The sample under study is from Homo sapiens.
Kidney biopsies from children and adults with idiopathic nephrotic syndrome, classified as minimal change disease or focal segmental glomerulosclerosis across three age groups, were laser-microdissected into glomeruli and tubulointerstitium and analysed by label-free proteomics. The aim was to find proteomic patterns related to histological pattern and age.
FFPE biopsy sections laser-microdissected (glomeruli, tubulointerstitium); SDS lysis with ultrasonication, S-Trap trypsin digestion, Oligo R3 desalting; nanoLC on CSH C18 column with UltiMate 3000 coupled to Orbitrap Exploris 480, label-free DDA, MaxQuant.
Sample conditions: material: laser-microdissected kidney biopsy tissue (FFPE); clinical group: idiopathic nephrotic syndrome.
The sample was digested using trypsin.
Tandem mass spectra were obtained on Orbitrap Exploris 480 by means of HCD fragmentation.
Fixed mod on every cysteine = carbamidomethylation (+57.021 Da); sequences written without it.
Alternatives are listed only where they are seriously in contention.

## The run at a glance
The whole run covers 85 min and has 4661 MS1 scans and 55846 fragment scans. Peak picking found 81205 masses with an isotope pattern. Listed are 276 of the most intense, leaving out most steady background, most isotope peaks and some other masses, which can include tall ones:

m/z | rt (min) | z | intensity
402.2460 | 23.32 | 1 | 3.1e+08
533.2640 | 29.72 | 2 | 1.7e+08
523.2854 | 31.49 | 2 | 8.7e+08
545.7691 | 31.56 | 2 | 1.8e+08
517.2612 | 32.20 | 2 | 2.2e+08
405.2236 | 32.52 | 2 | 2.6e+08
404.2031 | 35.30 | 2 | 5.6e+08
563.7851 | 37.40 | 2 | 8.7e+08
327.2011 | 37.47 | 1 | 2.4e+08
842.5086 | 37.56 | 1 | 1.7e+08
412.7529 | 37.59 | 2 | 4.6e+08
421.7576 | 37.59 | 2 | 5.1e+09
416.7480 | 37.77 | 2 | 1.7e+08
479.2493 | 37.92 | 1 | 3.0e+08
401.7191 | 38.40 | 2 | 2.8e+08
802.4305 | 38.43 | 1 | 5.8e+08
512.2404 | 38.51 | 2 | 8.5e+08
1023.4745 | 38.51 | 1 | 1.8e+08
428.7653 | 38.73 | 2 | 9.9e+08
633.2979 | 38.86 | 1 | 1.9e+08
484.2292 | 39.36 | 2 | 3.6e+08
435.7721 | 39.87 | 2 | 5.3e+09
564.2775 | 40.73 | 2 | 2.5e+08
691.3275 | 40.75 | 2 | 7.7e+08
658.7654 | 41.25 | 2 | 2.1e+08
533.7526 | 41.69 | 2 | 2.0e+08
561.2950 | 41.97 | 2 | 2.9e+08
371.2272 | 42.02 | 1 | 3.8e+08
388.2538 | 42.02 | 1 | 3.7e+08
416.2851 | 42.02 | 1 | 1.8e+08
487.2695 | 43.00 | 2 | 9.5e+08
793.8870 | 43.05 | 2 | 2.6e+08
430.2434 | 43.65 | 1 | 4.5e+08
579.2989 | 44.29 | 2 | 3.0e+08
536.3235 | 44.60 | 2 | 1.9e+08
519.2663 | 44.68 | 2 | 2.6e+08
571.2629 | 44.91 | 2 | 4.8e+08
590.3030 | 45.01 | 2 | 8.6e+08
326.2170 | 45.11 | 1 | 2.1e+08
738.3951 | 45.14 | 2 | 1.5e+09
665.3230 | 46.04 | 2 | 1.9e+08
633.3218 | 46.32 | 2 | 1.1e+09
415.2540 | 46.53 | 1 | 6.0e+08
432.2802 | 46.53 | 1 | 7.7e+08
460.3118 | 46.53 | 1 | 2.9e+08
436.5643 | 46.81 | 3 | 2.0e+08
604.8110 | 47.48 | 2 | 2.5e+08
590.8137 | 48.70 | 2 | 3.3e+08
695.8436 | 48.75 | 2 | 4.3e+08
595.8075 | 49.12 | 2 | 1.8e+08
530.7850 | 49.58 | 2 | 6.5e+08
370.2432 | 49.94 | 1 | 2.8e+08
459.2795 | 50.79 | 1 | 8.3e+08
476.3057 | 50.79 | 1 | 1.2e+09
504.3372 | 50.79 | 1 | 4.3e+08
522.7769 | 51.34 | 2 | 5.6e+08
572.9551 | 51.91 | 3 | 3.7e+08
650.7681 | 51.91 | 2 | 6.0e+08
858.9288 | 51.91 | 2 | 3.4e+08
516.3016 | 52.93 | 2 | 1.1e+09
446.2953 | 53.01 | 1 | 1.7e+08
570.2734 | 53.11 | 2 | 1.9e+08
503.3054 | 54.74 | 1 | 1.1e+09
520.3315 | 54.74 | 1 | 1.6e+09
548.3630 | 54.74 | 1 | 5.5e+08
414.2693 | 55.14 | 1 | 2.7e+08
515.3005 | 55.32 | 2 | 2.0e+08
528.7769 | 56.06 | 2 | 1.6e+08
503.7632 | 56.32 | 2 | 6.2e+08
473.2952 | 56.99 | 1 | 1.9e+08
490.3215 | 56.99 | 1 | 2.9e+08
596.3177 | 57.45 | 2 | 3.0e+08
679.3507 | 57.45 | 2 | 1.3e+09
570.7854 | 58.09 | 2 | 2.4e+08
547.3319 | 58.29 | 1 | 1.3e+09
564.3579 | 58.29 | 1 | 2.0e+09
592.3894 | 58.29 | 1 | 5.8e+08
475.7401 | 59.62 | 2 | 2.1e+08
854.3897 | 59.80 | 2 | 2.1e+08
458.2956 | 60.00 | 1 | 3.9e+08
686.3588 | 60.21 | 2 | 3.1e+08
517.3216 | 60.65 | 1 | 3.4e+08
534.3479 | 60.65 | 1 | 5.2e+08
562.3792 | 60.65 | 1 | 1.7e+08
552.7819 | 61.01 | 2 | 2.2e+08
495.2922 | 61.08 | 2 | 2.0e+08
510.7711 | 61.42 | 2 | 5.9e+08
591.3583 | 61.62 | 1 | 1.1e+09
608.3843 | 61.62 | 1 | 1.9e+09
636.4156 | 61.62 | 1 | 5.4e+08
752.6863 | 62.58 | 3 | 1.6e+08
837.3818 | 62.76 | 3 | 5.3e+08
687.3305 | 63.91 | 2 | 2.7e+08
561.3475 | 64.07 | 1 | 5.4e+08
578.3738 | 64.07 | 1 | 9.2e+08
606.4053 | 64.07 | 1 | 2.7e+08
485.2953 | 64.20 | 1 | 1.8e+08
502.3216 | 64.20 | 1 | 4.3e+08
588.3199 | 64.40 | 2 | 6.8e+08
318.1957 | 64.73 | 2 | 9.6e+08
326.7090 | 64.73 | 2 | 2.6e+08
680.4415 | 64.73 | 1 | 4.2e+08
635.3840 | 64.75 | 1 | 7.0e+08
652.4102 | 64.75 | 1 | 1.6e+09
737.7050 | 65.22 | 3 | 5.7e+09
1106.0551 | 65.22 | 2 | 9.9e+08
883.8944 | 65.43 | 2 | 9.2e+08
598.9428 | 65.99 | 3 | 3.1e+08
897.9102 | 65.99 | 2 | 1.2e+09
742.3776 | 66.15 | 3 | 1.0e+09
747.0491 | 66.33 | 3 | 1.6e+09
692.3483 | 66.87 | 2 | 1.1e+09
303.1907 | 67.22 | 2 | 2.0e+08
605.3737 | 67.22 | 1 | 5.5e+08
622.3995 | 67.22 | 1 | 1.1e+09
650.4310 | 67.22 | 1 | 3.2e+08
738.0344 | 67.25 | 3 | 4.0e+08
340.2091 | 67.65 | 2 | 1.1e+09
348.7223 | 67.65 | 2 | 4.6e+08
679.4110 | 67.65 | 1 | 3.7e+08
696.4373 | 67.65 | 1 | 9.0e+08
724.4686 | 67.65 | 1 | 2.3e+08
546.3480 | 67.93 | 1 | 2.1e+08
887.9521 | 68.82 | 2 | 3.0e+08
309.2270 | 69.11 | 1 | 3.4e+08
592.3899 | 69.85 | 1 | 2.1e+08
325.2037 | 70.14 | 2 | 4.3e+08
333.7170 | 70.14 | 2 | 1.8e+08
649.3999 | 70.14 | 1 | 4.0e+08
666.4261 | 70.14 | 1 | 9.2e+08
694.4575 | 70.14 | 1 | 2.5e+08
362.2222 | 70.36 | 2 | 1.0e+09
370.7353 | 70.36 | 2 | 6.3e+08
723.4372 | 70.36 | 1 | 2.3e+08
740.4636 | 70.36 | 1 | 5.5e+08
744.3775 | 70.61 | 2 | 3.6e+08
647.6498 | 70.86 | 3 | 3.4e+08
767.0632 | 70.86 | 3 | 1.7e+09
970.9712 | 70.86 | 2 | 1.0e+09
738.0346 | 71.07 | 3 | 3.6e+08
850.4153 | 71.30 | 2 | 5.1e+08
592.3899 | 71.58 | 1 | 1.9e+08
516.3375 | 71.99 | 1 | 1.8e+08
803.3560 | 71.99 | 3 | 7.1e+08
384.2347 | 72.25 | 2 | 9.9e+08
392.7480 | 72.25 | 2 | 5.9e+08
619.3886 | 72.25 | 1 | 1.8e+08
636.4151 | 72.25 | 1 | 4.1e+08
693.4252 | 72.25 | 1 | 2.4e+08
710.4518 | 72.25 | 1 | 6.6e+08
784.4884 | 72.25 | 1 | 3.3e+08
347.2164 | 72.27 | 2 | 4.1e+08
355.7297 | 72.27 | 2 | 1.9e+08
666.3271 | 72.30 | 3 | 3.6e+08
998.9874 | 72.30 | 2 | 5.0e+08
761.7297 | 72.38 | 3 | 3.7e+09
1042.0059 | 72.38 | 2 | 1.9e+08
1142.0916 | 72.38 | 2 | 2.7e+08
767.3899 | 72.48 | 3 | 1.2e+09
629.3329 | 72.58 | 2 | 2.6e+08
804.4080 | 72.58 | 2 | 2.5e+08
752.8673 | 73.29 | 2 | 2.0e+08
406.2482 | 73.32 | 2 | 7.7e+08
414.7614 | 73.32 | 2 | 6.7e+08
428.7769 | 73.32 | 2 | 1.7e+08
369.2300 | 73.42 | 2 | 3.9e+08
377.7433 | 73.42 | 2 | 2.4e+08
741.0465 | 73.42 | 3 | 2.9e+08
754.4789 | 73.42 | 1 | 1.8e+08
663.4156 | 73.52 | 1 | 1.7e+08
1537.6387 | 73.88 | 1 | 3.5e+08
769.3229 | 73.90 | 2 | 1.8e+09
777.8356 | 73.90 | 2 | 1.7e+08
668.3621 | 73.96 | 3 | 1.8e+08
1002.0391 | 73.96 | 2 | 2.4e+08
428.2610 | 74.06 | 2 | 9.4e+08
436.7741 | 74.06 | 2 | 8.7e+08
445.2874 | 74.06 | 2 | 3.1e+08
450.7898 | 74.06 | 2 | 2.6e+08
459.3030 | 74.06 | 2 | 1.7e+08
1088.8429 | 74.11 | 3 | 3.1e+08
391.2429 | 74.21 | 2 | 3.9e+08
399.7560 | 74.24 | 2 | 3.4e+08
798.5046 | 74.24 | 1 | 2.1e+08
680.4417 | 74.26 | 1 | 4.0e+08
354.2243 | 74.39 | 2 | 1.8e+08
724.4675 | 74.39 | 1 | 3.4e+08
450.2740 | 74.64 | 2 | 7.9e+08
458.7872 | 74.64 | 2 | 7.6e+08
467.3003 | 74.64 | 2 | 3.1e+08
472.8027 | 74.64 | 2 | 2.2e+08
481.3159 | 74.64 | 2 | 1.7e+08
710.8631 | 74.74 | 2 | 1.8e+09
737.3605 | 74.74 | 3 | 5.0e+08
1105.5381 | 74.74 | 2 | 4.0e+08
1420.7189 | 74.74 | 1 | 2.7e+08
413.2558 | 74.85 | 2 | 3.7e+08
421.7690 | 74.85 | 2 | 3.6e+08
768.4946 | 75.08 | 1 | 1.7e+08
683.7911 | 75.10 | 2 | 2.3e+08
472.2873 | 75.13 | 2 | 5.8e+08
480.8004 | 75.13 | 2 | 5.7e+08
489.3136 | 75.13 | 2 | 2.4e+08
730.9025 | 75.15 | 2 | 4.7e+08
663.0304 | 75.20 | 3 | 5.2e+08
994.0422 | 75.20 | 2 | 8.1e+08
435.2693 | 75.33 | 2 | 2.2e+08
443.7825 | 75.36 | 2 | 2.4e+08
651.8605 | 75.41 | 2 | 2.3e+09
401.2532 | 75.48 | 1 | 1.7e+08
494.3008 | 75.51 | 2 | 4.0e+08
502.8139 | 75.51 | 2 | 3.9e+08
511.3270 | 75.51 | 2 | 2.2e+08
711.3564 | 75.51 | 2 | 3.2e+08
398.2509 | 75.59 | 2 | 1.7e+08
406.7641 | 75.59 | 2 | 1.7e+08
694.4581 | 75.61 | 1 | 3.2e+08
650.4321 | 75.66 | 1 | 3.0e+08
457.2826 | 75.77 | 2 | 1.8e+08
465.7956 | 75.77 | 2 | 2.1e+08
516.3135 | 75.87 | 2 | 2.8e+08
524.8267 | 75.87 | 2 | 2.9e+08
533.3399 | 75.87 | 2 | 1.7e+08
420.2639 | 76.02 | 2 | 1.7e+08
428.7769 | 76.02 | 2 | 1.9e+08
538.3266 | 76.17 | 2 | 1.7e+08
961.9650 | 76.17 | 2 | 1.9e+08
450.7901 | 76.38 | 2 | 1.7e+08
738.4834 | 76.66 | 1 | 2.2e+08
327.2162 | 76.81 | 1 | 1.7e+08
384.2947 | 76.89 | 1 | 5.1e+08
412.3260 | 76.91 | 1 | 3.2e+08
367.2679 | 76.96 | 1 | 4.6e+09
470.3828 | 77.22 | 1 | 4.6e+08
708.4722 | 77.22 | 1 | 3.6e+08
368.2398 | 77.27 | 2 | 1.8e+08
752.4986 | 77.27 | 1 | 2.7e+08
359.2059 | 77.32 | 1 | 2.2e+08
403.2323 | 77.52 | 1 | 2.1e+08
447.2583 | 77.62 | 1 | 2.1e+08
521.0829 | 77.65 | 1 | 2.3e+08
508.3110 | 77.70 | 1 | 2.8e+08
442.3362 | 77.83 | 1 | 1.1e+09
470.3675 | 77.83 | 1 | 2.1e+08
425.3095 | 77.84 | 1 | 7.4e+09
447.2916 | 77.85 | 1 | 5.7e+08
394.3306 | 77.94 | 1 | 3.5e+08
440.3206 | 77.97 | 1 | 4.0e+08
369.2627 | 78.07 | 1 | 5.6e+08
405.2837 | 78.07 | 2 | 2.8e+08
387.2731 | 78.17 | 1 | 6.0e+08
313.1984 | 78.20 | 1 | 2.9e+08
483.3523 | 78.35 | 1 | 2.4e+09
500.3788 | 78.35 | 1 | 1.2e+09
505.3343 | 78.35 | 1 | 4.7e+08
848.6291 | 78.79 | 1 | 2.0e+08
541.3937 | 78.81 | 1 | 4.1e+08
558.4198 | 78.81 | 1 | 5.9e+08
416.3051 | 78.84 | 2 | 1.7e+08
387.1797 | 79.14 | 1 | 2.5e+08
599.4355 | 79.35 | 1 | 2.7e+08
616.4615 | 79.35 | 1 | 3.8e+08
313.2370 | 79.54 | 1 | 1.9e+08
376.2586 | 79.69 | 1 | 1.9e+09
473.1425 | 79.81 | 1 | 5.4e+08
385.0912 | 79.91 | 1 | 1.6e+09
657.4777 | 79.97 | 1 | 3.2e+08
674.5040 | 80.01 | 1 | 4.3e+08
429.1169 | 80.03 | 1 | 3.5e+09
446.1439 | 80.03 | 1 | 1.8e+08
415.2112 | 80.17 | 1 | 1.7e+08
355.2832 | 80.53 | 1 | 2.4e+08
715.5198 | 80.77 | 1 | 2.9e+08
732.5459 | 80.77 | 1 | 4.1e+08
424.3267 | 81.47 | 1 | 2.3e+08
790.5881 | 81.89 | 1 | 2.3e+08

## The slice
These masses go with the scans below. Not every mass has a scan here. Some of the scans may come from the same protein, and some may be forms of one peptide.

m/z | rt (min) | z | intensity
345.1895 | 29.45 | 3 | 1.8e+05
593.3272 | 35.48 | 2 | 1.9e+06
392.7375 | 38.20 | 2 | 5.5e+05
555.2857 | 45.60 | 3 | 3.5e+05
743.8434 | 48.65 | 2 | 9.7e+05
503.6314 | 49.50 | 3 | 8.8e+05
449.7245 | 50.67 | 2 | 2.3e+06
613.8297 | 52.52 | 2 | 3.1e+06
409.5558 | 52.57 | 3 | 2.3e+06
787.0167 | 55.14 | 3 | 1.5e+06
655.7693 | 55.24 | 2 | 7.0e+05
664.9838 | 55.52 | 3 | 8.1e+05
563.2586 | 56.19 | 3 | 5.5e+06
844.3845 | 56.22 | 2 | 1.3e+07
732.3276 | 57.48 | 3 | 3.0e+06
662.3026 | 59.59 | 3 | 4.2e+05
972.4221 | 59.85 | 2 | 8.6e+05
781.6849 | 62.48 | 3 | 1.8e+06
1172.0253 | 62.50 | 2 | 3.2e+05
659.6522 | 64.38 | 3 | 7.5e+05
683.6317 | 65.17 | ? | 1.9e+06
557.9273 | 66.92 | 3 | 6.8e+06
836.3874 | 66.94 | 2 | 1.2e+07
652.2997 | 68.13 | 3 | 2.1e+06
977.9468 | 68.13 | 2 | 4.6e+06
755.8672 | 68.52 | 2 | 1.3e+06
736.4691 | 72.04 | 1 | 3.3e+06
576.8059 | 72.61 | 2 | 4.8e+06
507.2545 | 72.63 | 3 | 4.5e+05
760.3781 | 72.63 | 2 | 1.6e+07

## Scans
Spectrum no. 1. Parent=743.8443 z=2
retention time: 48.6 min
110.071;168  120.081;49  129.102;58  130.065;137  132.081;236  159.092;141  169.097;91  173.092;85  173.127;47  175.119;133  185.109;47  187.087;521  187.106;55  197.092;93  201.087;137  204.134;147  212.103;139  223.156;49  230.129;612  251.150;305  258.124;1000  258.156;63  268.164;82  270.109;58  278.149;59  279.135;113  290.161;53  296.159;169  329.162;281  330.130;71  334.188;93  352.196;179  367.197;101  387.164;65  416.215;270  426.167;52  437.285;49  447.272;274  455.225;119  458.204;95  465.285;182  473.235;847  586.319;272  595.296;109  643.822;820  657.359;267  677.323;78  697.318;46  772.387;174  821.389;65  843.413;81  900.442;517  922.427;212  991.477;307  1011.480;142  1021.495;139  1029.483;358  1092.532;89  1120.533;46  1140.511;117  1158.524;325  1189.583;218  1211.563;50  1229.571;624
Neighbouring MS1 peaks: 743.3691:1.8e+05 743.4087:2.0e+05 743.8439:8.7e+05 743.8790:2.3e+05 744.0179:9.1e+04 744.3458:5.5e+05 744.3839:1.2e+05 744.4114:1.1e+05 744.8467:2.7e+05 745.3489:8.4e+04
Peptide matches:
#1 AWAEEGADALGPDGK [confident, 99%]
Peak annotations: [(129.102, "y1-H2O+"), (159.092, "imm. W"), (173.092, "internal AE-CO"), (187.106, "y2-NH3+"), (201.087, "internal AE"), (204.134, "y2+"), (230.129, "a2+"), (258.124, "b2+"), (268.164, "internal LGP"), (270.109, "internal GPD"), (329.162, "b3+"), (330.130, "internal AEE"), (387.164, "internal WAE"), (416.215, "y4+"), (455.225, "y5-H2O+"), (458.204, "b4+"), (473.235, "y5+"), (586.319, "y6+"), (657.359, "y7+"), (772.387, "y8+"), (843.413, "y9+"), (900.442, "y10+"), (1011.480, "y11-H2O+"), (1029.483, "y11+"), (1140.511, "y12-H2O+"), (1158.524, "y12+"), (1211.563, "y13-H2O+"), (1229.571, "y13+")]

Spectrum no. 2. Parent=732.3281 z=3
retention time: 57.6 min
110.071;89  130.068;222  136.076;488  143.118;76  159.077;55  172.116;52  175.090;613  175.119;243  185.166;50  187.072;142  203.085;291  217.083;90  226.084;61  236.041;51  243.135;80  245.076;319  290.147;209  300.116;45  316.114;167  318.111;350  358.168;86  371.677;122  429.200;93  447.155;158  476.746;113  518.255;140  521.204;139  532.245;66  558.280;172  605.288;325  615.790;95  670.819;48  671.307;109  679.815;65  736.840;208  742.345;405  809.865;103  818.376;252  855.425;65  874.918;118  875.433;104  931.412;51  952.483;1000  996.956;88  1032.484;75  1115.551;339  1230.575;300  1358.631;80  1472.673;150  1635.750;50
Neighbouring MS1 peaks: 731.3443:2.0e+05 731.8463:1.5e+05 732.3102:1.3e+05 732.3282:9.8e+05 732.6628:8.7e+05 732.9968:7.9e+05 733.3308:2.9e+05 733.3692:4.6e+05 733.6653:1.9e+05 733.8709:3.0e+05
Peptide matches:
#1 MADELYNQDYPIHSVEDR [confident, 99%]
Peak annotations: [(110.071, "imm. H"), (136.076, "imm. Y"), (159.077, "internal AD-CO"), (175.090, "a2+"), (175.119, "y1+"), (187.072, "internal AD"), (203.085, "b2+"), (217.083, "internal DE-CO"), (243.135, "internal EL"), (245.076, "internal DE"), (290.147, "y2+"), (316.114, "internal ADE"), (318.111, "b3+"), (371.677, "y6++"), (429.200, "internal ADEL"), (447.155, "b4+"), (476.746, "y8++"), (518.255, "y4+"), (558.280, "y9++"), (605.288, "y5+"), (615.790, "y10++"), (670.819, "y11-H2O++"), (671.307, "y11-NH3++"), (679.815, "y11++"), (736.840, "y12++"), (742.345, "y6+"), (809.865, "y13-NH3++"), (818.376, "y13++"), (855.425, "y7+"), (874.918, "y14++"), (952.483, "y8+"), (996.956, "y16++"), (1032.484, "y17++"), (1115.551, "y9+"), (1230.575, "y10+"), (1358.631, "y11+"), (1472.673, "y12+"), (1635.750, "y13+")]

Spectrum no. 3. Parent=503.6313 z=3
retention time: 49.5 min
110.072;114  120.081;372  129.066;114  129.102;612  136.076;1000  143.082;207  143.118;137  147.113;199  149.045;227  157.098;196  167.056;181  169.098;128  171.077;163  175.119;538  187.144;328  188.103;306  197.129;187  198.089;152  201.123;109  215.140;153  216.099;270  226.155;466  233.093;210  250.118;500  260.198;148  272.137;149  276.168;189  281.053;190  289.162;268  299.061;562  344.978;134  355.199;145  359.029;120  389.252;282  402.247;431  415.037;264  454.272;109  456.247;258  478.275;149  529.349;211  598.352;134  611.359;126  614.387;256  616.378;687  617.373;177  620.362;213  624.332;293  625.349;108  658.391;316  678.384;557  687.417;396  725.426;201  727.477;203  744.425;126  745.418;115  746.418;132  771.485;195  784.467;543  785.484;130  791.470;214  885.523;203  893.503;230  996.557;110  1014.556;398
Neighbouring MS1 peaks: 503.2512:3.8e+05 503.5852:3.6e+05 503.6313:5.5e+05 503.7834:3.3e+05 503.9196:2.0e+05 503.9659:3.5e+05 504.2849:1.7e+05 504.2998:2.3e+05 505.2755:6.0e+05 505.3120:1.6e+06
Peptide matches:
#1 VGIPKETPALTINR [confident, 99%]
Peak annotations: [(129.102, "a2+"), (157.098, "b2+"), (175.119, "y1+"), (272.137, "y2-NH3+"), (289.162, "y2+"), (355.199, "internal PKE"), (402.247, "y3+"), (456.247, "internal PKET"), (611.359, "y11-H2O++"), (616.378, "y5+"), (620.362, "y11++"), (624.332, "internal PKETPA"), (687.417, "y6+"), (725.426, "b7+"), (784.467, "y7+"), (885.523, "y8+"), (893.503, "b9+"), (996.557, "y9-H2O+"), (1014.556, "y9+")]

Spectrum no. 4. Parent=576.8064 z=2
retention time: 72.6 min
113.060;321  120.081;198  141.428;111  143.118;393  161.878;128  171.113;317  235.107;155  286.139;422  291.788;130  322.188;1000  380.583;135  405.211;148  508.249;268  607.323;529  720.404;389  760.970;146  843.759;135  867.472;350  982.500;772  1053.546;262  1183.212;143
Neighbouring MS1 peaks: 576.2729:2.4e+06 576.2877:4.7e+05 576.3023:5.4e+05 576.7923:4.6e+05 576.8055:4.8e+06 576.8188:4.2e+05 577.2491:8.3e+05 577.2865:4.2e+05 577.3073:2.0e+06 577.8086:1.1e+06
Peptide matches:
#1 VADFLVADFR [confident, 99%]
Peak annotations: [(120.081, "imm. F"), (143.118, "a2+"), (171.113, "b2+"), (286.139, "b3+"), (322.188, "y2+"), (508.249, "y4+"), (607.323, "y5+"), (720.404, "y6+"), (867.472, "y7+"), (982.500, "y8+"), (1053.546, "y9+")]

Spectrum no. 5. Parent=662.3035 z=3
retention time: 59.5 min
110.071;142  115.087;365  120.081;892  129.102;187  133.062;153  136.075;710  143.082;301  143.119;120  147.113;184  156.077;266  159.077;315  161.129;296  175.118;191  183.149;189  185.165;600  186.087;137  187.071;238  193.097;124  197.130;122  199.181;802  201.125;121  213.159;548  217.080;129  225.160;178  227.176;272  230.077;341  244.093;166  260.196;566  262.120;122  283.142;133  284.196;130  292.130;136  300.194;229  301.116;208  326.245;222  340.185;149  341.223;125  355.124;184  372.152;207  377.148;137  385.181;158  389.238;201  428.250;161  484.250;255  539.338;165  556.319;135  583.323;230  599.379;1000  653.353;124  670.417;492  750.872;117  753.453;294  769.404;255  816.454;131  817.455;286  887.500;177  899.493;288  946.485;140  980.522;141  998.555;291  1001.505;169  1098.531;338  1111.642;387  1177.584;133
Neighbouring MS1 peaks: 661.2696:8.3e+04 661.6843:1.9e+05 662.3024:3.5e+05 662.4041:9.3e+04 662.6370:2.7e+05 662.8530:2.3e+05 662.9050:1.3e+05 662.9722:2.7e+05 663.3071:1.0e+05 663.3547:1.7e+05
Peptide matches:
#1 AANDAGYFNDEM[+15.9949]APIEVK[+14.0157] [doubtful, 30%]
#2 AANDAGYFNDEM[+15.9949]APIE[+14.0157]VK [doubtful, 5%]
#3 anything else [leaning, 65%]
The fragments leave the site open.
Peak annotations (first sequence): [(115.087, "a2+"), (120.081, "imm. F"), (136.075, "imm. Y"), (143.082, "b2+"), (143.119, "y1-H2O+"), (161.129, "y1+"), (244.093, "internal DAG"), (260.196, "y2+"), (292.130, "internal AGY"), (300.194, "y5++"), (301.116, "internal AND"), (355.124, "b4-NH3+"), (372.152, "b4+"), (377.148, "internal FND"), (389.238, "y3+"), (599.379, "y5+"), (670.417, "y6+"), (753.453, "y7-CH4SO+"), (817.455, "y7+"), (946.485, "y8+")]

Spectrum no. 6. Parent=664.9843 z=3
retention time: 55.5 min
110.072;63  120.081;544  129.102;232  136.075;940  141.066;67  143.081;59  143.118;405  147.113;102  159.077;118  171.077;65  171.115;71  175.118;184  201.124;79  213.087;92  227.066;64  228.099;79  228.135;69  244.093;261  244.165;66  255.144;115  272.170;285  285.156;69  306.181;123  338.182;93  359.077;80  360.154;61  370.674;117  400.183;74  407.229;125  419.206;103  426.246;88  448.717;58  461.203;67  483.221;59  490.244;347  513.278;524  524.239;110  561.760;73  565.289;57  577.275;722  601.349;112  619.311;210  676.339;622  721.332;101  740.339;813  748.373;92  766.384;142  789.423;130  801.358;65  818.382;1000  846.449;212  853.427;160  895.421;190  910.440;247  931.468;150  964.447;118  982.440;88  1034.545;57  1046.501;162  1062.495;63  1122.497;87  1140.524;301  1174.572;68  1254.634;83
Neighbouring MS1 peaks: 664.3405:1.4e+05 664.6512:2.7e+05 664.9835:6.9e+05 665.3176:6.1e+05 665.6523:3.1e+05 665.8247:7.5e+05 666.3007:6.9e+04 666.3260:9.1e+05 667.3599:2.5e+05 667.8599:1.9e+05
Peptide matches:
#1 YK[+14.0157]TPDFESTGLYSAM[+15.9949]PR [fairly confident, 85%]
#2 anything else [doubtful, 15%]
Peak annotations: [(120.081, "imm. F"), (136.075, "imm. Y"), (141.066, "internal TG-H2O"), (143.118, "internal GL-CO"), (159.077, "internal TG"), (171.115, "internal GL"), (175.118, "y1+"), (213.087, "internal PD"), (244.165, "internal K[+14.0157]T"), (255.144, "y2-NH3+"), (272.170, "y2+"), (306.181, "b2+"), (360.154, "internal PDF"), (370.674, "y6++"), (407.229, "b3+"), (419.206, "y3+"), (426.246, "y4-CH4SO+"), (461.203, "internal TPDF"), (483.221, "b8-NH3++"), (490.244, "y4+"), (513.278, "y5-CH4SO+"), (561.760, "b10-H2O++"), (577.275, "y5+"), (619.311, "b5+"), (676.339, "y6-CH4SO+"), (740.339, "y6+"), (748.373, "b6-H2O+"), (766.384, "b6+"), (789.423, "y7-CH4SO+"), (846.449, "y8-CH4SO+"), (853.427, "y7+"), (895.421, "b7+"), (910.440, "y8+"), (964.447, "b8-H2O+"), (982.440, "b8+"), (1122.497, "b10-H2O+"), (1140.524, "b10+")]

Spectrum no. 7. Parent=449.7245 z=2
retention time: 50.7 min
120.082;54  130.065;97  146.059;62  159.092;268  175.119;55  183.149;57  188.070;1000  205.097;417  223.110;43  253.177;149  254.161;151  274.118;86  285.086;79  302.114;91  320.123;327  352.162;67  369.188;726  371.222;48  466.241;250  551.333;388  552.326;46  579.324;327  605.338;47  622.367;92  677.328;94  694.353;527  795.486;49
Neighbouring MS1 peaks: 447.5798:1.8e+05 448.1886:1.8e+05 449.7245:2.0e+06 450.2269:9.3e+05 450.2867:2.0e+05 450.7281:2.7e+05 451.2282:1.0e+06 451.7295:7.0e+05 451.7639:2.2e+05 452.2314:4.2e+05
Peptide matches:
#1 RPDPIDW [confident, 99%]
Peak annotations: [(159.092, "imm. W"), (205.097, "y1+"), (254.161, "b2+"), (302.114, "y2-H2O+"), (320.123, "y2+"), (352.162, "b3-NH3+"), (369.188, "b3+"), (466.241, "b4+"), (551.333, "a5+"), (579.324, "b5+"), (677.328, "b6-NH3+"), (694.353, "b6+")]

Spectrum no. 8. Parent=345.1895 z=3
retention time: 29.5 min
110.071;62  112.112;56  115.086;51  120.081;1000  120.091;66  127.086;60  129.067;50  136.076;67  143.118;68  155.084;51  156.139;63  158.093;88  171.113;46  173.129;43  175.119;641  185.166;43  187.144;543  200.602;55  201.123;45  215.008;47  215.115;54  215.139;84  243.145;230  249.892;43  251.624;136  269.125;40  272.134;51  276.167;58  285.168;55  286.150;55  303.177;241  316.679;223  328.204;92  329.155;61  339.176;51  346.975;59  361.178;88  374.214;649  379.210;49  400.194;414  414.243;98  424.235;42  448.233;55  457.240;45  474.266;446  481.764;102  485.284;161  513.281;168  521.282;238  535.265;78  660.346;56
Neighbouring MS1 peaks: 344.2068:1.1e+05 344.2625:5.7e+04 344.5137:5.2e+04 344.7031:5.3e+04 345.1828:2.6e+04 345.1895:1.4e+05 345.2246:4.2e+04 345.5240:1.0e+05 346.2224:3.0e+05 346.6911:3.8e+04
Peptide matches:
#1 AGRDIFAQR [confident, 99%]
Peak annotations: [(120.081, "imm. F"), (129.067, "b2+"), (158.093, "y1-NH3+"), (175.119, "y1+"), (200.602, "b4++"), (272.134, "internal RD"), (285.168, "b3+"), (286.150, "y2-NH3+"), (303.177, "y2+"), (329.155, "internal GRD"), (374.214, "y3+"), (400.194, "b4+"), (481.764, "y8++"), (485.284, "a5+"), (513.281, "b5+"), (521.282, "y4+"), (660.346, "b6+")]

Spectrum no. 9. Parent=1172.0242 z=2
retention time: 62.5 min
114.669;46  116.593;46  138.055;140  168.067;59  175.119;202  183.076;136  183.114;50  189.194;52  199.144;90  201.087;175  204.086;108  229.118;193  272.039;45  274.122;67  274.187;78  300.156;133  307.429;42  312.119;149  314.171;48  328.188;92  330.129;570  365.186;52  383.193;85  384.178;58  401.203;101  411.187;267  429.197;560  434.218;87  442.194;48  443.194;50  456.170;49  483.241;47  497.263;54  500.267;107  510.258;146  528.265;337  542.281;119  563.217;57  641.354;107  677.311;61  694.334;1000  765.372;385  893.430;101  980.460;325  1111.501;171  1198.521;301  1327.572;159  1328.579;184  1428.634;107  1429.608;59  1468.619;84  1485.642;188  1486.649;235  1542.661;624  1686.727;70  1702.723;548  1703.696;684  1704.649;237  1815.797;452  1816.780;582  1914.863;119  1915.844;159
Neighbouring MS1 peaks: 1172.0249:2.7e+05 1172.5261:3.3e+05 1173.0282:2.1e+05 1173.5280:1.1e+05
Peptide matches:
#1 EAEVVLCGGTESMSQAPYCVR [confident, 99%]
Peak annotations: [(175.119, "y1+"), (183.076, "b2-H2O+"), (199.144, "internal VV"), (201.087, "b2+"), (229.118, "internal EV"), (274.122, "internal LC"), (274.187, "y2+"), (300.156, "internal AEV"), (312.119, "b3-H2O+"), (328.188, "internal EVV"), (330.129, "b3+"), (401.203, "a4+"), (411.187, "b4-H2O+"), (429.197, "b4+"), (434.218, "y3+"), (510.258, "b5-H2O+"), (528.265, "b5+"), (641.354, "b6+"), (677.311, "y5-NH3+"), (694.334, "y5+"), (765.372, "y6+"), (893.430, "y7+"), (980.460, "y8+"), (1111.501, "y9+"), (1198.521, "y10+"), (1327.572, "y11+"), (1328.579, "y11+ M+1"), (1428.634, "y12+"), (1468.619, "y13-NH3+"), (1485.642, "y13+"), (1486.649, "y13+ M+1"), (1542.661, "y14+"), (1815.797, "y16+"), (1914.863, "y17+")]

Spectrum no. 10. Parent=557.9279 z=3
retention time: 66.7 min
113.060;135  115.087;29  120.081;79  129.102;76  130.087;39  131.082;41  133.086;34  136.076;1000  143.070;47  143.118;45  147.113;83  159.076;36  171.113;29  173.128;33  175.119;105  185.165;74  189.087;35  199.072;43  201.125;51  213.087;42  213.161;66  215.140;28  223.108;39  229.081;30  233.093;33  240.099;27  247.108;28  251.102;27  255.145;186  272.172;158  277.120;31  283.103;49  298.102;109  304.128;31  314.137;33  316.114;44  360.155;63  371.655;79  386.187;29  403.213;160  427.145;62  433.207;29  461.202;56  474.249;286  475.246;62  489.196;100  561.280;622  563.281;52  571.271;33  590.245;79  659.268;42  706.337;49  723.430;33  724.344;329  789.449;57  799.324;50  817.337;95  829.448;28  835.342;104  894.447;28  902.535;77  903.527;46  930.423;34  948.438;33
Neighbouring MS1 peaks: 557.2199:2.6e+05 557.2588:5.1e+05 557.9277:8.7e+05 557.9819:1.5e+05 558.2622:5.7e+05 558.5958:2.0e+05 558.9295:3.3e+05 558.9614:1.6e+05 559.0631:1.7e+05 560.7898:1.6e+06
Peptide matches:
#1 TPDFESTGLYSAMPR [confident, 99%]
Peak annotations: [(120.081, "imm. F"), (131.082, "internal TG-CO"), (136.076, "imm. Y"), (159.076, "internal TG"), (171.113, "a2+"), (175.119, "y1+"), (189.087, "internal ST"), (213.087, "internal PD"), (223.108, "internal YS-CO"), (233.093, "internal YS-H2O"), (251.102, "internal YS"), (255.145, "y2-NH3+"), (272.172, "y2+"), (277.120, "internal FE"), (314.137, "b3+"), (360.155, "internal PDF"), (386.187, "y3-NH3+"), (403.213, "y3+"), (433.207, "a4+"), (461.202, "b4+"), (474.249, "y4+"), (489.196, "internal PDFE"), (561.280, "y5+"), (590.245, "b5+"), (659.268, "b6-H2O+"), (706.337, "y6-H2O+"), (724.344, "y6+"), (817.337, "b8-H2O+"), (835.342, "b8+"), (894.447, "y8+"), (930.423, "b9-H2O+"), (948.438, "b9+")]

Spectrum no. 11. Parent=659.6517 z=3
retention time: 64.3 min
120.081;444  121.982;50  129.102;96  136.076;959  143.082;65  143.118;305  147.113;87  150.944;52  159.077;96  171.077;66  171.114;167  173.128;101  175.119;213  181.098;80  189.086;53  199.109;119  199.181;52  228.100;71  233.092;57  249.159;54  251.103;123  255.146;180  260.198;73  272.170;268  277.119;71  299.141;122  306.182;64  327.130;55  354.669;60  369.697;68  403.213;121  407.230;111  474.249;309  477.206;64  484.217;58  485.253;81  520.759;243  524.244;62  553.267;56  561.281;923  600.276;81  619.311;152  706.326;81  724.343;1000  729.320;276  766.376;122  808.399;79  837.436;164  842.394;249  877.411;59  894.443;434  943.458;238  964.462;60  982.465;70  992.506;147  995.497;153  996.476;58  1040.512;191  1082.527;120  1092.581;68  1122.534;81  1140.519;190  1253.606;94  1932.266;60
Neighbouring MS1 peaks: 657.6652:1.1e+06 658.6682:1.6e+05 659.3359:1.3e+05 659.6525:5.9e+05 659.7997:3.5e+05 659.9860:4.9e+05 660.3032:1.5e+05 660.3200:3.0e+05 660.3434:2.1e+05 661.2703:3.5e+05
Against scan 6, the neutral mass is about 16.00 Da lighter. Shared peaks include that scan's b2+, b3+, b5+, b6+, b10+, y1+ and y2+. Shifted by that mass: scan 6's y3+ to 403.213, y4+ to 474.249, y5+ to 561.281, y6+ to 724.343, y7+ to 837.436.
Peptide matches:
#1 YK[+14.0157]TPDFESTGLYSAMPR [fairly confident, 85%]
#2 anything else [doubtful, 15%]
Peak annotations: [(120.081, "imm. F"), (136.076, "imm. Y"), (143.118, "internal GL-CO"), (159.077, "internal TG"), (171.077, "internal ST-H2O"), (171.114, "internal GL"), (175.119, "y1+"), (181.098, "internal TP-H2O"), (189.086, "internal ST"), (199.109, "internal TP"), (233.092, "internal YS-H2O"), (251.103, "internal YS"), (255.146, "y2-NH3+"), (272.170, "y2+"), (277.119, "internal FE"), (306.182, "b2+"), (403.213, "y3+"), (407.230, "b3+"), (474.249, "y4+"), (524.244, "y14+++"), (561.281, "y5+"), (619.311, "b5+"), (706.326, "y6-H2O+"), (724.343, "y6+"), (766.376, "b6+"), (837.436, "y7+"), (877.411, "b7-H2O+"), (894.443, "y8+"), (995.497, "y9+"), (1082.527, "y10+"), (1140.519, "b10+"), (1253.606, "b11+")]

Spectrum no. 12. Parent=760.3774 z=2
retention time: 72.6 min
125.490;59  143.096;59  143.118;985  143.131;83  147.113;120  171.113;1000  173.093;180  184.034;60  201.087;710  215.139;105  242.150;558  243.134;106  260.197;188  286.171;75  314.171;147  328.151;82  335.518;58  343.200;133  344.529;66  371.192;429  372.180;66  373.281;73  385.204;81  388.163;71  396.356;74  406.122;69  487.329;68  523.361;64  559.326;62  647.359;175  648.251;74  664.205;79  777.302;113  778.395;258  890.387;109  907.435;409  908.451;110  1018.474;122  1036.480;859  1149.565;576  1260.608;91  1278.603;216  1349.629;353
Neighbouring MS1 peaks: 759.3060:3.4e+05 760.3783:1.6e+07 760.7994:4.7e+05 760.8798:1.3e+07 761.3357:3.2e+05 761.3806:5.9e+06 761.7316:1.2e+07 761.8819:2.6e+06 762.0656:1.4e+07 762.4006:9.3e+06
Peptide matches:
#1 AVAEIEEMCNILK [confident, 99%]
Peak annotations: [(143.118, "a2+"), (147.113, "y1+"), (171.113, "b2+"), (173.093, "internal AE-CO"), (201.087, "internal AE"), (215.139, "internal EI-CO"), (242.150, "b3+"), (243.134, "internal EI"), (260.197, "y2+"), (314.171, "internal AEI"), (343.200, "a4+"), (371.192, "b4+"), (373.281, "y3+"), (388.163, "internal CNI"), (406.122, "internal MCN"), (487.329, "y4+"), (647.359, "y5+"), (778.395, "y6+"), (907.435, "y7+"), (1018.474, "y8-H2O+"), (1036.480, "y8+"), (1149.565, "y9+"), (1278.603, "y10+")]

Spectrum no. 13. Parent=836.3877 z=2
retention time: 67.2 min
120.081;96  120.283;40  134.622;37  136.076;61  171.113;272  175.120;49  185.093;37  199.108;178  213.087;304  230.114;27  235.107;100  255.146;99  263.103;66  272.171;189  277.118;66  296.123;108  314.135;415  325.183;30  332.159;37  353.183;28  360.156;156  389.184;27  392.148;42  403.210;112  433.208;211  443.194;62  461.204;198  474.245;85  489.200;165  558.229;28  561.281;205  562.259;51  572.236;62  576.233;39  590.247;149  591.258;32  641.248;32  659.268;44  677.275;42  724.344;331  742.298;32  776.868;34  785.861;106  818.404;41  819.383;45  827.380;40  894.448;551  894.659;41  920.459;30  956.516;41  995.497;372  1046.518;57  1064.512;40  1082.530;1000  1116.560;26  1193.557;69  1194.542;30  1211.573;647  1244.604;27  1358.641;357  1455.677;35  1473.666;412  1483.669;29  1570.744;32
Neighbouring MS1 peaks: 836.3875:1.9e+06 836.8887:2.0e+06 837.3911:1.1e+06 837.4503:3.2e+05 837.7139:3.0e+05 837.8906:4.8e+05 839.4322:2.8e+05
Same neutral mass as scan 10, at another charge and at about the same time. Recurring here: scan 10's b5+, y1+, y2+, y3+, y4+, y5+, y6+ and y8+.
Peptide matches:
#1 TPDFESTGLYSAMPR [confident, 99%]
Peak annotations: [(120.081, "imm. F"), (136.076, "imm. Y"), (171.113, "a2+"), (175.120, "y1+"), (185.093, "internal PD-CO"), (199.108, "b2+"), (213.087, "internal PD"), (235.107, "internal DF-CO"), (255.146, "y2-NH3+"), (263.103, "internal DF"), (272.171, "y2+"), (277.118, "internal FE"), (296.123, "b3-H2O+"), (314.135, "b3+"), (360.156, "internal PDF"), (392.148, "internal DFE"), (403.210, "y3+"), (433.208, "a4+"), (443.194, "b4-H2O+"), (461.204, "b4+"), (474.245, "y4+"), (489.200, "internal PDFE"), (561.281, "y5+"), (572.236, "b5-H2O+"), (576.233, "internal PDFES"), (590.247, "b5+"), (659.268, "b6-H2O+"), (677.275, "b6+"), (724.344, "y6+"), (776.868, "y14-H2O++"), (785.861, "y14++"), (827.380, "prec-H2O++"), (894.448, "y8+"), (995.497, "y9+"), (1064.512, "y10-H2O+"), (1082.530, "y10+"), (1193.557, "y11-H2O+"), (1194.542, "y11-NH3+"), (1211.573, "y11+"), (1358.641, "y12+"), (1473.666, "y13+")]

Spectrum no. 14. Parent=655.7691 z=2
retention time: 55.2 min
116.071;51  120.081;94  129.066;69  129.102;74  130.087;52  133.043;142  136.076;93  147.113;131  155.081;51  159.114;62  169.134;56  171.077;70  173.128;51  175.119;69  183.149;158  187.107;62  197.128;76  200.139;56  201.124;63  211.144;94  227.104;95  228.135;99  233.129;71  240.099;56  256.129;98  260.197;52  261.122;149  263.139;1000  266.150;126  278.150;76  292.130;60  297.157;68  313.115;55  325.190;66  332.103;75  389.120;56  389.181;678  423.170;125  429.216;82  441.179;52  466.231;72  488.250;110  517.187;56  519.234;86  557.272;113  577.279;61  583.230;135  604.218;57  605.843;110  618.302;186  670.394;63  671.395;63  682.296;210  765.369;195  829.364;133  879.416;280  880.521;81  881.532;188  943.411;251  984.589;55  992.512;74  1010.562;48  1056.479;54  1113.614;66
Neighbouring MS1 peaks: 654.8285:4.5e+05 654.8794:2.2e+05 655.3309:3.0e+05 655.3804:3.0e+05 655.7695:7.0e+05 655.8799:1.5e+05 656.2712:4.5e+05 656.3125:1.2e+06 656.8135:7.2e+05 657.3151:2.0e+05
Peptide matches:
#1 AGSDGESIGNCPF [leaning, 80%]
#2 anything else [doubtful, 20%]
Peak annotations: [(120.081, "imm. F"), (129.066, "b2+"), (133.043, "imm. C(cam)"), (263.139, "y2+"), (313.115, "b4-H2O+"), (423.170, "y3+"), (517.187, "b6+"), (604.218, "b7+")]

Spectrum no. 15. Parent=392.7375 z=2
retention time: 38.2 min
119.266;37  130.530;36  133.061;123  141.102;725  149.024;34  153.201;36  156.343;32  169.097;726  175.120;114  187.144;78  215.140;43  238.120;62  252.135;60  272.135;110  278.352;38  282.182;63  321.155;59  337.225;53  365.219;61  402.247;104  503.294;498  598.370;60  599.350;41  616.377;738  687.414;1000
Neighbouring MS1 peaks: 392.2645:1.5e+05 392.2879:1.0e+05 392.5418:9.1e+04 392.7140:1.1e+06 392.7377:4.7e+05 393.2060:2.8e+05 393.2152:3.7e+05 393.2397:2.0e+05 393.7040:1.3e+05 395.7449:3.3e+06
Relative to scan 3, this peptide measures about 724.41 Da lighter. Shared peaks include scan 3's y1+, y3+, y5+ and y6+. Shifted by that mass: scan 3's b9+ to 169.097 (b2+ here).
Peptide matches:
#1 PALTINR [confident, 99%]
Peak annotations: [(141.102, "a2+"), (169.097, "b2+"), (175.120, "y1+"), (187.144, "internal LT-CO"), (215.140, "internal LT"), (272.135, "y2-NH3+"), (282.182, "b3+"), (365.219, "b4-H2O+"), (402.247, "y3+"), (503.294, "y4+"), (598.370, "y5-H2O+"), (599.350, "y5-NH3+"), (616.377, "y5+"), (687.414, "y6+")]

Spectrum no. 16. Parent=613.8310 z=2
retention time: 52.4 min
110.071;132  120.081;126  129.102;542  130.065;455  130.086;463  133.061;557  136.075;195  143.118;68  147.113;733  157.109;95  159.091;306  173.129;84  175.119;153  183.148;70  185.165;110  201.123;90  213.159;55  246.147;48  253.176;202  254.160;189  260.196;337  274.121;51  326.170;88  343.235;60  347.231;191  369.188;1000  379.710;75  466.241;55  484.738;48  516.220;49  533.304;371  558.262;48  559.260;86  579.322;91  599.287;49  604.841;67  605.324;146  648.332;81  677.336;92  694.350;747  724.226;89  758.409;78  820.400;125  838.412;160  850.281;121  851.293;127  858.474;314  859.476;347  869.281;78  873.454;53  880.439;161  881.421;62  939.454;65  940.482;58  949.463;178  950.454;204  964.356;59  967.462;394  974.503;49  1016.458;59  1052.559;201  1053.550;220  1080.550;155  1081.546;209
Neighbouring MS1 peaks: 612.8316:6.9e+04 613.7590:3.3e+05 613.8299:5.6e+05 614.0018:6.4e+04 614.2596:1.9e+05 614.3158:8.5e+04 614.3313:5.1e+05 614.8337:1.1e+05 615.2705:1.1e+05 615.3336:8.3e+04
Against scan 7, the neutral mass is about 328.21 Da heavier. Recurring here: scan 7's b2+, b3+, b4+, b5+ and b6+. Shifted by that mass: that scan's y1+ to 533.304 (y4+ here), y2+ to 648.332 (y5+ here).
Peptide matches:
#1 RPDPIDWSLK [confident, 99%]
Peak annotations: [(129.102, "y1-H2O+"), (130.086, "y1-NH3+"), (147.113, "y1+"), (159.091, "imm. W"), (173.129, "internal SL-CO"), (201.123, "internal SL"), (254.160, "b2+"), (260.196, "y2+"), (274.121, "internal WS"), (326.170, "internal DPI"), (347.231, "y3+"), (369.188, "b3+"), (466.241, "b4+"), (533.304, "y4+"), (579.322, "b5+"), (605.324, "prec-NH3++"), (648.332, "y5+"), (677.336, "b6-NH3+"), (694.350, "b6+"), (858.474, "y7+"), (880.439, "b7+"), (949.463, "b8-H2O+"), (950.454, "b8-NH3+"), (967.462, "b8+"), (1052.559, "y9-H2O+"), (1080.550, "b9+"), (1081.546, "b9+ M+1")]

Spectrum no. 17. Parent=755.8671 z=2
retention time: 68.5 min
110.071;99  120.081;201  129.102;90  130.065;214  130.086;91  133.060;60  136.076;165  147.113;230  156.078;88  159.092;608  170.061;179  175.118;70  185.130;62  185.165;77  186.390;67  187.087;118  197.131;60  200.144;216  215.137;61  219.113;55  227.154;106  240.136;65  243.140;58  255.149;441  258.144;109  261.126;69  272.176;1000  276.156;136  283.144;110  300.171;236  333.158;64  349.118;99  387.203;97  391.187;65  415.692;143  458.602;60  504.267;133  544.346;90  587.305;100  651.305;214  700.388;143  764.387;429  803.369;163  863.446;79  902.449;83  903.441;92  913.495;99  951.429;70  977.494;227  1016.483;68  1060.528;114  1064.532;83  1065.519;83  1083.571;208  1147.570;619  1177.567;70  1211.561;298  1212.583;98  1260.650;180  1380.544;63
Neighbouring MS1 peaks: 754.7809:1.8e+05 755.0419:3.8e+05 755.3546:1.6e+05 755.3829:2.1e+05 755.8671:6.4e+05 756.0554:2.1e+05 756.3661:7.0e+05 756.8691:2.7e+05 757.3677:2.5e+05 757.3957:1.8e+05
Peptide matches:
#1 WLSM[+15.9949]NVLM[+15.9949]LDEK [confident, 99%]
Peak annotations: [(129.102, "y1-H2O+"), (130.086, "y1-NH3+"), (147.113, "y1+"), (159.092, "imm. W"), (258.144, "y2-H2O+"), (261.126, "internal LM[+15.9949]"), (272.176, "a2+"), (276.156, "y2+"), (300.171, "b2+"), (349.118, "internal SM[+15.9949]N"), (387.203, "b3+"), (391.187, "y3+"), (504.267, "y4+"), (587.305, "y5-CH4SO+"), (651.305, "y5+"), (700.388, "y6-CH4SO+"), (764.387, "y6+"), (863.446, "y7+"), (913.495, "y8-CH4SO+"), (977.494, "y8+"), (1147.570, "y10-CH4SO+"), (1211.561, "y10+"), (1260.650, "y11-CH4SO+")]

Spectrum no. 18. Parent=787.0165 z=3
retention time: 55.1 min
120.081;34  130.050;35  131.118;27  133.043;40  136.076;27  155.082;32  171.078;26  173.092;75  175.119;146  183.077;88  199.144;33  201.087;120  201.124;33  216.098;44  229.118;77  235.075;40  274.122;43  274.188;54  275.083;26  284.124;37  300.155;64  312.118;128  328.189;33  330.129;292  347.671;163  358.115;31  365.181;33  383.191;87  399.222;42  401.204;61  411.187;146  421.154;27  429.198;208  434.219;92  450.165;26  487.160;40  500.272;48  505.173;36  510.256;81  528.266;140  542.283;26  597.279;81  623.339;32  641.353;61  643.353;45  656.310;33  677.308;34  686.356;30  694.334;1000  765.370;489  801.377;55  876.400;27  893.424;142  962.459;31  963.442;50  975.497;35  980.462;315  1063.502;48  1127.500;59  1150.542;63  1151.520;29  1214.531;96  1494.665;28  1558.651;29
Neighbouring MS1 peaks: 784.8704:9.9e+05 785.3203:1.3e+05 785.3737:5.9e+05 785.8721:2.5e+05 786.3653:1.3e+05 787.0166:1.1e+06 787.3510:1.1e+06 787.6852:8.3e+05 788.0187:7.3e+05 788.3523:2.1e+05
Against scan 9, the neutral mass is about 15.99 Da heavier. Recurring here: scan 9's b6+, y1+, y2+, y3+, y5+, y6+, y7+ and y8+. Shifted by that mass: scan 9's y9+ to 1127.500, y10+ to 1214.531, y14+ to 1558.651.
Peptide matches:
#1 EAEVVLCGGTESM[+15.9949]SQAPYCVR [confident, 99%]
Peak annotations: [(133.043, "imm. C(cam)"), (136.076, "imm. Y"), (173.092, "a2+"), (175.119, "y1+"), (183.077, "b2-H2O+"), (199.144, "internal VV"), (201.087, "b2+"), (201.124, "internal EV-CO"), (216.098, "internal SQ"), (229.118, "internal EV"), (235.075, "internal SM[+15.9949]"), (274.122, "internal LC"), (274.188, "y2+"), (275.083, "internal CGG"), (300.155, "internal AEV"), (312.118, "b3-H2O+"), (328.189, "internal EVV"), (330.129, "b3+"), (347.671, "y5++"), (383.191, "y6++"), (399.222, "internal AEVV"), (401.204, "a4+"), (411.187, "b4-H2O+"), (421.154, "internal PYC"), (429.198, "b4+"), (434.219, "y3+"), (450.165, "internal SM[+15.9949]SQ"), (500.272, "a5+"), (510.256, "b5-H2O+"), (528.266, "b5+"), (597.279, "y4+"), (623.339, "b6-H2O+"), (641.353, "b6+"), (677.308, "y5-NH3+"), (694.334, "y5+"), (765.370, "y6+"), (801.377, "b7+"), (876.400, "y7-NH3+"), (893.424, "y7+"), (962.459, "y8-H2O+"), (963.442, "y8-NH3+"), (980.462, "y8+"), (1063.502, "y9-CH4SO+"), (1127.500, "y9+"), (1214.531, "y10+"), (1494.665, "y14-CH4SO+"), (1558.651, "y14+")]

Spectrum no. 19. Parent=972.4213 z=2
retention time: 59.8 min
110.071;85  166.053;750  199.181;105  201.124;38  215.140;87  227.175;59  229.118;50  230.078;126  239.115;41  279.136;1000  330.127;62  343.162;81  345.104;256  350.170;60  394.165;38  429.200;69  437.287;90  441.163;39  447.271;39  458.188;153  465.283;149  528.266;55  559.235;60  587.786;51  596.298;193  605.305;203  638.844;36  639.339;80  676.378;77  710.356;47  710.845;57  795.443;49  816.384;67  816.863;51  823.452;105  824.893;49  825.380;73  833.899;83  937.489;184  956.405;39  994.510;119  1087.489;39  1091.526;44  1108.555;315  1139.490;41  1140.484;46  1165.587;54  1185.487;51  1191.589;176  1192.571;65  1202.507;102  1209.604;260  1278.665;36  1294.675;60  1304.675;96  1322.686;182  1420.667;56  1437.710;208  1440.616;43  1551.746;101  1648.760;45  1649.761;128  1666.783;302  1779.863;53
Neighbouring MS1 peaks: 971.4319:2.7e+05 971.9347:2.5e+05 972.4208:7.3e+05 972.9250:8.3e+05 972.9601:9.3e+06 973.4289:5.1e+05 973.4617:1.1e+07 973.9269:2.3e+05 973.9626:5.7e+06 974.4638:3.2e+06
Against scan 18, this peptide measures about 415.20 Da lighter. The peaks in common include that scan's b3+, b4+ and b5+. Shifted by that mass: scan 18's y5+ to 279.136 (y2+ here), y6+ to 350.170 (y3+ here).
Peptide matches:
#1 EAEVVLCGGTESM[+15.9949]SQAPY [leaning, 70%]
#2 anything else [doubtful, 30%]
Peak annotations: [(279.136, "y2+"), (330.127, "b3+"), (350.170, "y3+"), (429.200, "b4+"), (528.266, "b5+")]

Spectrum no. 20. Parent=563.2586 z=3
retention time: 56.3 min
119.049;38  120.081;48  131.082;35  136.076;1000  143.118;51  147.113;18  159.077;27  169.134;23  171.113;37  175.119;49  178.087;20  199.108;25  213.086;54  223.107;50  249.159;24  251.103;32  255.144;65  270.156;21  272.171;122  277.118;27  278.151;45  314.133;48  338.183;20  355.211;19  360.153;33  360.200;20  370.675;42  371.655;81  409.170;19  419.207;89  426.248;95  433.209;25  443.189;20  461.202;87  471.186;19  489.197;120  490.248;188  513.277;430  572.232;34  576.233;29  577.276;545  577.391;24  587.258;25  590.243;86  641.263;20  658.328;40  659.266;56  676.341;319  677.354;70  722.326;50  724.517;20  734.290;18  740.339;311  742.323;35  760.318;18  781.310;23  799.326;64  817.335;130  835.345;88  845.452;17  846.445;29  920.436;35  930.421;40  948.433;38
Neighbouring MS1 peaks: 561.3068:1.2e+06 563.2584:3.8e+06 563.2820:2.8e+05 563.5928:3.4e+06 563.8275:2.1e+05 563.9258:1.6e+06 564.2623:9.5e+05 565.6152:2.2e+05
Compared with scan 10, the neutral mass is about 15.99 Da heavier. The peaks in common include that scan's b3+, b4+, b5+, b8+, b9+, y1+ and y2+. Shifted by that mass: scan 10's y3+ to 419.207, y4+ to 490.248, y5+ to 577.276, y6+ to 740.339.
Peptide matches:
#1 TPDFESTGLYSAM[+15.9949]PR [confident, 99%]
Peak annotations: [(120.081, "imm. F"), (131.082, "internal TG-CO"), (136.076, "imm. Y"), (159.077, "internal TG"), (171.113, "a2+"), (175.119, "y1+"), (199.108, "b2+"), (213.086, "internal PD"), (223.107, "internal YS-CO"), (251.103, "internal YS"), (255.144, "y2-NH3+"), (272.171, "y2+"), (277.118, "internal FE"), (314.133, "b3+"), (355.211, "y3-CH4SO+"), (360.153, "internal PDF"), (370.675, "y6++"), (419.207, "y3+"), (426.248, "y4-CH4SO+"), (433.209, "a4+"), (443.189, "b4-H2O+"), (461.202, "b4+"), (489.197, "internal PDFE"), (490.248, "y4+"), (513.277, "y5-CH4SO+"), (572.232, "b5-H2O+"), (576.233, "internal PDFES"), (577.276, "y5+"), (590.243, "b5+"), (659.266, "b6-H2O+"), (676.341, "y6-CH4SO+"), (722.326, "y6-H2O+"), (740.339, "y6+"), (760.318, "b7-H2O+"), (817.335, "b8-H2O+"), (835.345, "b8+"), (846.445, "y8-CH4SO+"), (920.436, "a9+"), (930.421, "b9-H2O+"), (948.433, "b9+")]

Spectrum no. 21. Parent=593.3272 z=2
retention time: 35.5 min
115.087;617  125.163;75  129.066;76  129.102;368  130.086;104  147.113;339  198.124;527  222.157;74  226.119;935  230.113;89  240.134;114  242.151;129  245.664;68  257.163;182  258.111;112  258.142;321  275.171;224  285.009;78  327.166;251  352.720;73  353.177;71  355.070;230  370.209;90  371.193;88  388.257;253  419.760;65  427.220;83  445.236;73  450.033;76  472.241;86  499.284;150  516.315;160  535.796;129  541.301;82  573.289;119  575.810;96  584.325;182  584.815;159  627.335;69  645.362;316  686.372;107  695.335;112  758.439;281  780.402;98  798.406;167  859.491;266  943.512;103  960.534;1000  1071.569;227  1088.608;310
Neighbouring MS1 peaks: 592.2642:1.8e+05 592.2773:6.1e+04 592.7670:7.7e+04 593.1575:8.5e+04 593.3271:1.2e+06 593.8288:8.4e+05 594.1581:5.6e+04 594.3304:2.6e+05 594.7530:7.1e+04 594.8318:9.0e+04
Peptide matches:
#1 PQTTLEQLQK [confident, 99%]
Peak annotations: [(129.102, "y1-H2O+"), (130.086, "y1-NH3+"), (147.113, "y1+"), (198.124, "a2+"), (226.119, "b2+"), (230.113, "internal QT"), (242.151, "internal QL"), (257.163, "y2-H2O+"), (258.111, "internal EQ"), (258.142, "y2-NH3+"), (275.171, "y2+"), (327.166, "b3+"), (370.209, "internal QLQ"), (371.193, "internal LEQ"), (388.257, "y3+"), (472.241, "internal TLEQ"), (499.284, "y4-NH3+"), (516.315, "y4+"), (535.796, "y9-H2O++"), (541.301, "b5+"), (584.325, "prec-H2O++"), (584.815, "prec-NH3++"), (627.335, "y5-H2O+"), (645.362, "y5+"), (758.439, "y6+"), (780.402, "b7-H2O+"), (798.406, "b7+"), (859.491, "y7+"), (943.512, "y8-NH3+"), (960.534, "y8+"), (1071.569, "y9-NH3+"), (1088.608, "y9+")]

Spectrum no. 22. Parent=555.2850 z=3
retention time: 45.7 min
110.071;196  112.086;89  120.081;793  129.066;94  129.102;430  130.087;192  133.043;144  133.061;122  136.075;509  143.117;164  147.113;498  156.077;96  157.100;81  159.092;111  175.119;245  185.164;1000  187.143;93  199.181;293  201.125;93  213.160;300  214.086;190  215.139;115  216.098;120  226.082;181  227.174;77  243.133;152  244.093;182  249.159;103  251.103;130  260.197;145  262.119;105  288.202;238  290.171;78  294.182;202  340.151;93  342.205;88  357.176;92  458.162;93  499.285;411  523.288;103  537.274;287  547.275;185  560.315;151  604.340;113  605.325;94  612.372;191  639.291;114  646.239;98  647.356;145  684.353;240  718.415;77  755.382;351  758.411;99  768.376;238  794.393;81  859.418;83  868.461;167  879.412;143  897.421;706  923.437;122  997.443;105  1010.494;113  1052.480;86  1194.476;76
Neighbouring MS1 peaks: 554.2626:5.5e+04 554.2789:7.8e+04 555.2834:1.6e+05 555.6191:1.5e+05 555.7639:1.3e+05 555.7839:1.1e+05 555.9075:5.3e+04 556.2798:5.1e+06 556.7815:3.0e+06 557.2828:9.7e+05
Against scan 12, this peptide measures about 144.09 Da heavier. Recurring here: scan 12's y1+, y2+ and y5+.
Peptide matches:
#1 KAVAEIEEM[+15.9949]CNILK [confident, 99%]
Peak annotations: [(129.102, "y1-H2O+"), (130.087, "y1-NH3+"), (133.043, "imm. C(cam)"), (147.113, "y1+"), (187.143, "y3++"), (260.197, "y2+"), (499.285, "b5+"), (612.372, "b6+"), (639.291, "y10-NH3++"), (647.356, "y5+"), (768.376, "y13++"), (794.393, "y6+"), (923.437, "y7+"), (1052.480, "y8+")]

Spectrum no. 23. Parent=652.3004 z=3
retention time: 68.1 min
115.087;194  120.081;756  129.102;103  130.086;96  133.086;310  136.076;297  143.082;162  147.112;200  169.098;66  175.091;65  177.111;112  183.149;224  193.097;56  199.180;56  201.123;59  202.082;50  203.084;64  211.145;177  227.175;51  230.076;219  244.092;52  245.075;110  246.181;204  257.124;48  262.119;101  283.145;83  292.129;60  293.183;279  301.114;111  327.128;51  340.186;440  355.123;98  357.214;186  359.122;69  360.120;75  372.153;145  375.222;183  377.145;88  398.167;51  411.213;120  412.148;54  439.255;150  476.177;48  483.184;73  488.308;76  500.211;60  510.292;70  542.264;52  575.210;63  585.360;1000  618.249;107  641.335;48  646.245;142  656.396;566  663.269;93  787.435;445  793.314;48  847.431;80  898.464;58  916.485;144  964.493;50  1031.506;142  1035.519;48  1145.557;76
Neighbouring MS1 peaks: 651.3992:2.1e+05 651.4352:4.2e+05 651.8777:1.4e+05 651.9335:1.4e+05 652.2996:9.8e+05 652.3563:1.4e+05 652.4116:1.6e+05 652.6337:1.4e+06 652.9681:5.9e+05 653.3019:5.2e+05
Peptide matches:
#1 AANDAGYFNDEMAPIEVK [confident, 99%]
Peak annotations: [(115.087, "a2+"), (120.081, "imm. F"), (129.102, "y1-H2O+"), (130.086, "y1-NH3+"), (136.076, "imm. Y"), (143.082, "b2+"), (147.112, "y1+"), (169.098, "internal AP"), (175.091, "internal MA-CO"), (183.149, "internal PI-CO"), (202.082, "internal ND-CO"), (203.084, "internal MA"), (211.145, "internal PI"), (230.076, "internal ND"), (244.092, "internal DAG"), (245.075, "internal DE"), (246.181, "y2+"), (257.124, "b3+"), (262.119, "internal FN"), (292.129, "internal AGY"), (293.183, "y5++"), (301.114, "internal AND"), (340.186, "internal PIE"), (355.123, "b4-NH3+"), (357.214, "y3-H2O+"), (372.153, "b4+"), (375.222, "y3+"), (377.145, "internal FND"), (439.255, "internal PIEV"), (483.184, "b6-NH3+"), (488.308, "y4+"), (500.211, "b6+"), (585.360, "y5+"), (646.245, "b7-NH3+"), (656.396, "y6+"), (663.269, "b7+"), (787.435, "y7+"), (793.314, "b8-NH3+"), (898.464, "y8-H2O+"), (916.485, "y8+"), (1031.506, "y9+"), (1145.557, "y10+")]

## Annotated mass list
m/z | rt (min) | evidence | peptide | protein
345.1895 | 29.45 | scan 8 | AGRDIFAQR | GATM
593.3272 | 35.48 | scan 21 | PQTTLEQLQK | ACAA2
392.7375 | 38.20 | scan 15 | PALTINR | ACAA2
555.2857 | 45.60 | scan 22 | KAVAEIEEM[+15.9949]CNILK | GATM
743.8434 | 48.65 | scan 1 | AWAEEGADALGPDGK | KHK
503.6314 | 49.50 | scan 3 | VGIPKETPALTINR | ACAA2
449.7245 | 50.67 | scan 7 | RPDPIDW | GATM
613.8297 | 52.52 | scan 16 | RPDPIDWSLK | GATM
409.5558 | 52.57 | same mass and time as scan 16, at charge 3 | RPDPIDWSLK | GATM
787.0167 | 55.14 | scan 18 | EAEVVLCGGTESM[+15.9949]SQAPYCVR | ACAA2
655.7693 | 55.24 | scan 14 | AGSDGESIGNCPF (uncertain) | CLIC4 (or a close relative), if the peptide is right
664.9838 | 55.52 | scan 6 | YK[+14.0157]TPDFESTGLYSAM[+15.9949]PR | GATM
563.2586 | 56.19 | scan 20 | TPDFESTGLYSAM[+15.9949]PR | GATM
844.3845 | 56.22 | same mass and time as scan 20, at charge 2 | TPDFESTGLYSAM[+15.9949]PR | GATM
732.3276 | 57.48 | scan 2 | MADELYNQDYPIHSVEDR | GATM
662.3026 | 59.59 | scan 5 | AANDAGYFNDEM[+15.9949]APIEVK[+14.0157] (only a guess) | ACAA2, if the peptide is right
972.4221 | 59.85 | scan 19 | EAEVVLCGGTESM[+15.9949]SQAPY (uncertain) | ACAA2, if the peptide is right
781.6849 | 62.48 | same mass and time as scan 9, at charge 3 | EAEVVLCGGTESMSQAPYCVR | ACAA2
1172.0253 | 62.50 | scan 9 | EAEVVLCGGTESMSQAPYCVR | ACAA2
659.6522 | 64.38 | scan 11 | YK[+14.0157]TPDFESTGLYSAMPR | GATM
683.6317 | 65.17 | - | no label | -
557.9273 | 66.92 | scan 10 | TPDFESTGLYSAMPR | GATM
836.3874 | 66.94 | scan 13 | TPDFESTGLYSAMPR | GATM
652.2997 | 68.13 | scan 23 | AANDAGYFNDEMAPIEVK | ACAA2
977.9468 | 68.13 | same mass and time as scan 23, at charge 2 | AANDAGYFNDEMAPIEVK | ACAA2
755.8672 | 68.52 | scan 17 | WLSM[+15.9949]NVLM[+15.9949]LDEK | GATM
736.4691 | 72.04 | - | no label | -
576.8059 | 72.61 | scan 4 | VADFLVADFR | KHK
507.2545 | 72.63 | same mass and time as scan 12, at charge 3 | AVAEIEEMCNILK | GATM
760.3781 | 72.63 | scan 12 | AVAEIEEMCNILK | GATM

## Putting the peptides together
- Scans 1 and 4: 2 peptides of Ketohexokinase (KHK, P50053). These scans cover residues 68-77 and 224-238 of its 298 residues.
- Scans 2, 6, 7, 8, 10, 11, 12, 13, 16, 17, 20 and 22: 9 peptides of Glycine amidinotransferase, mitochondrial (GATM, P50440). These scans cover residues 122-135, 143-169, 218-235, 261-269 and 357-368 of its 423 residues.
- Scans 3, 9, 15, 18, 21 and 23: 5 peptides of 3-ketoacyl-CoA thiolase, mitochondrial (ACAA2, P42765). These scans cover residues 77-90, 110-130, 192-209 and 225-234 of its 397 residues. Scans 5 and 19 may belong here too.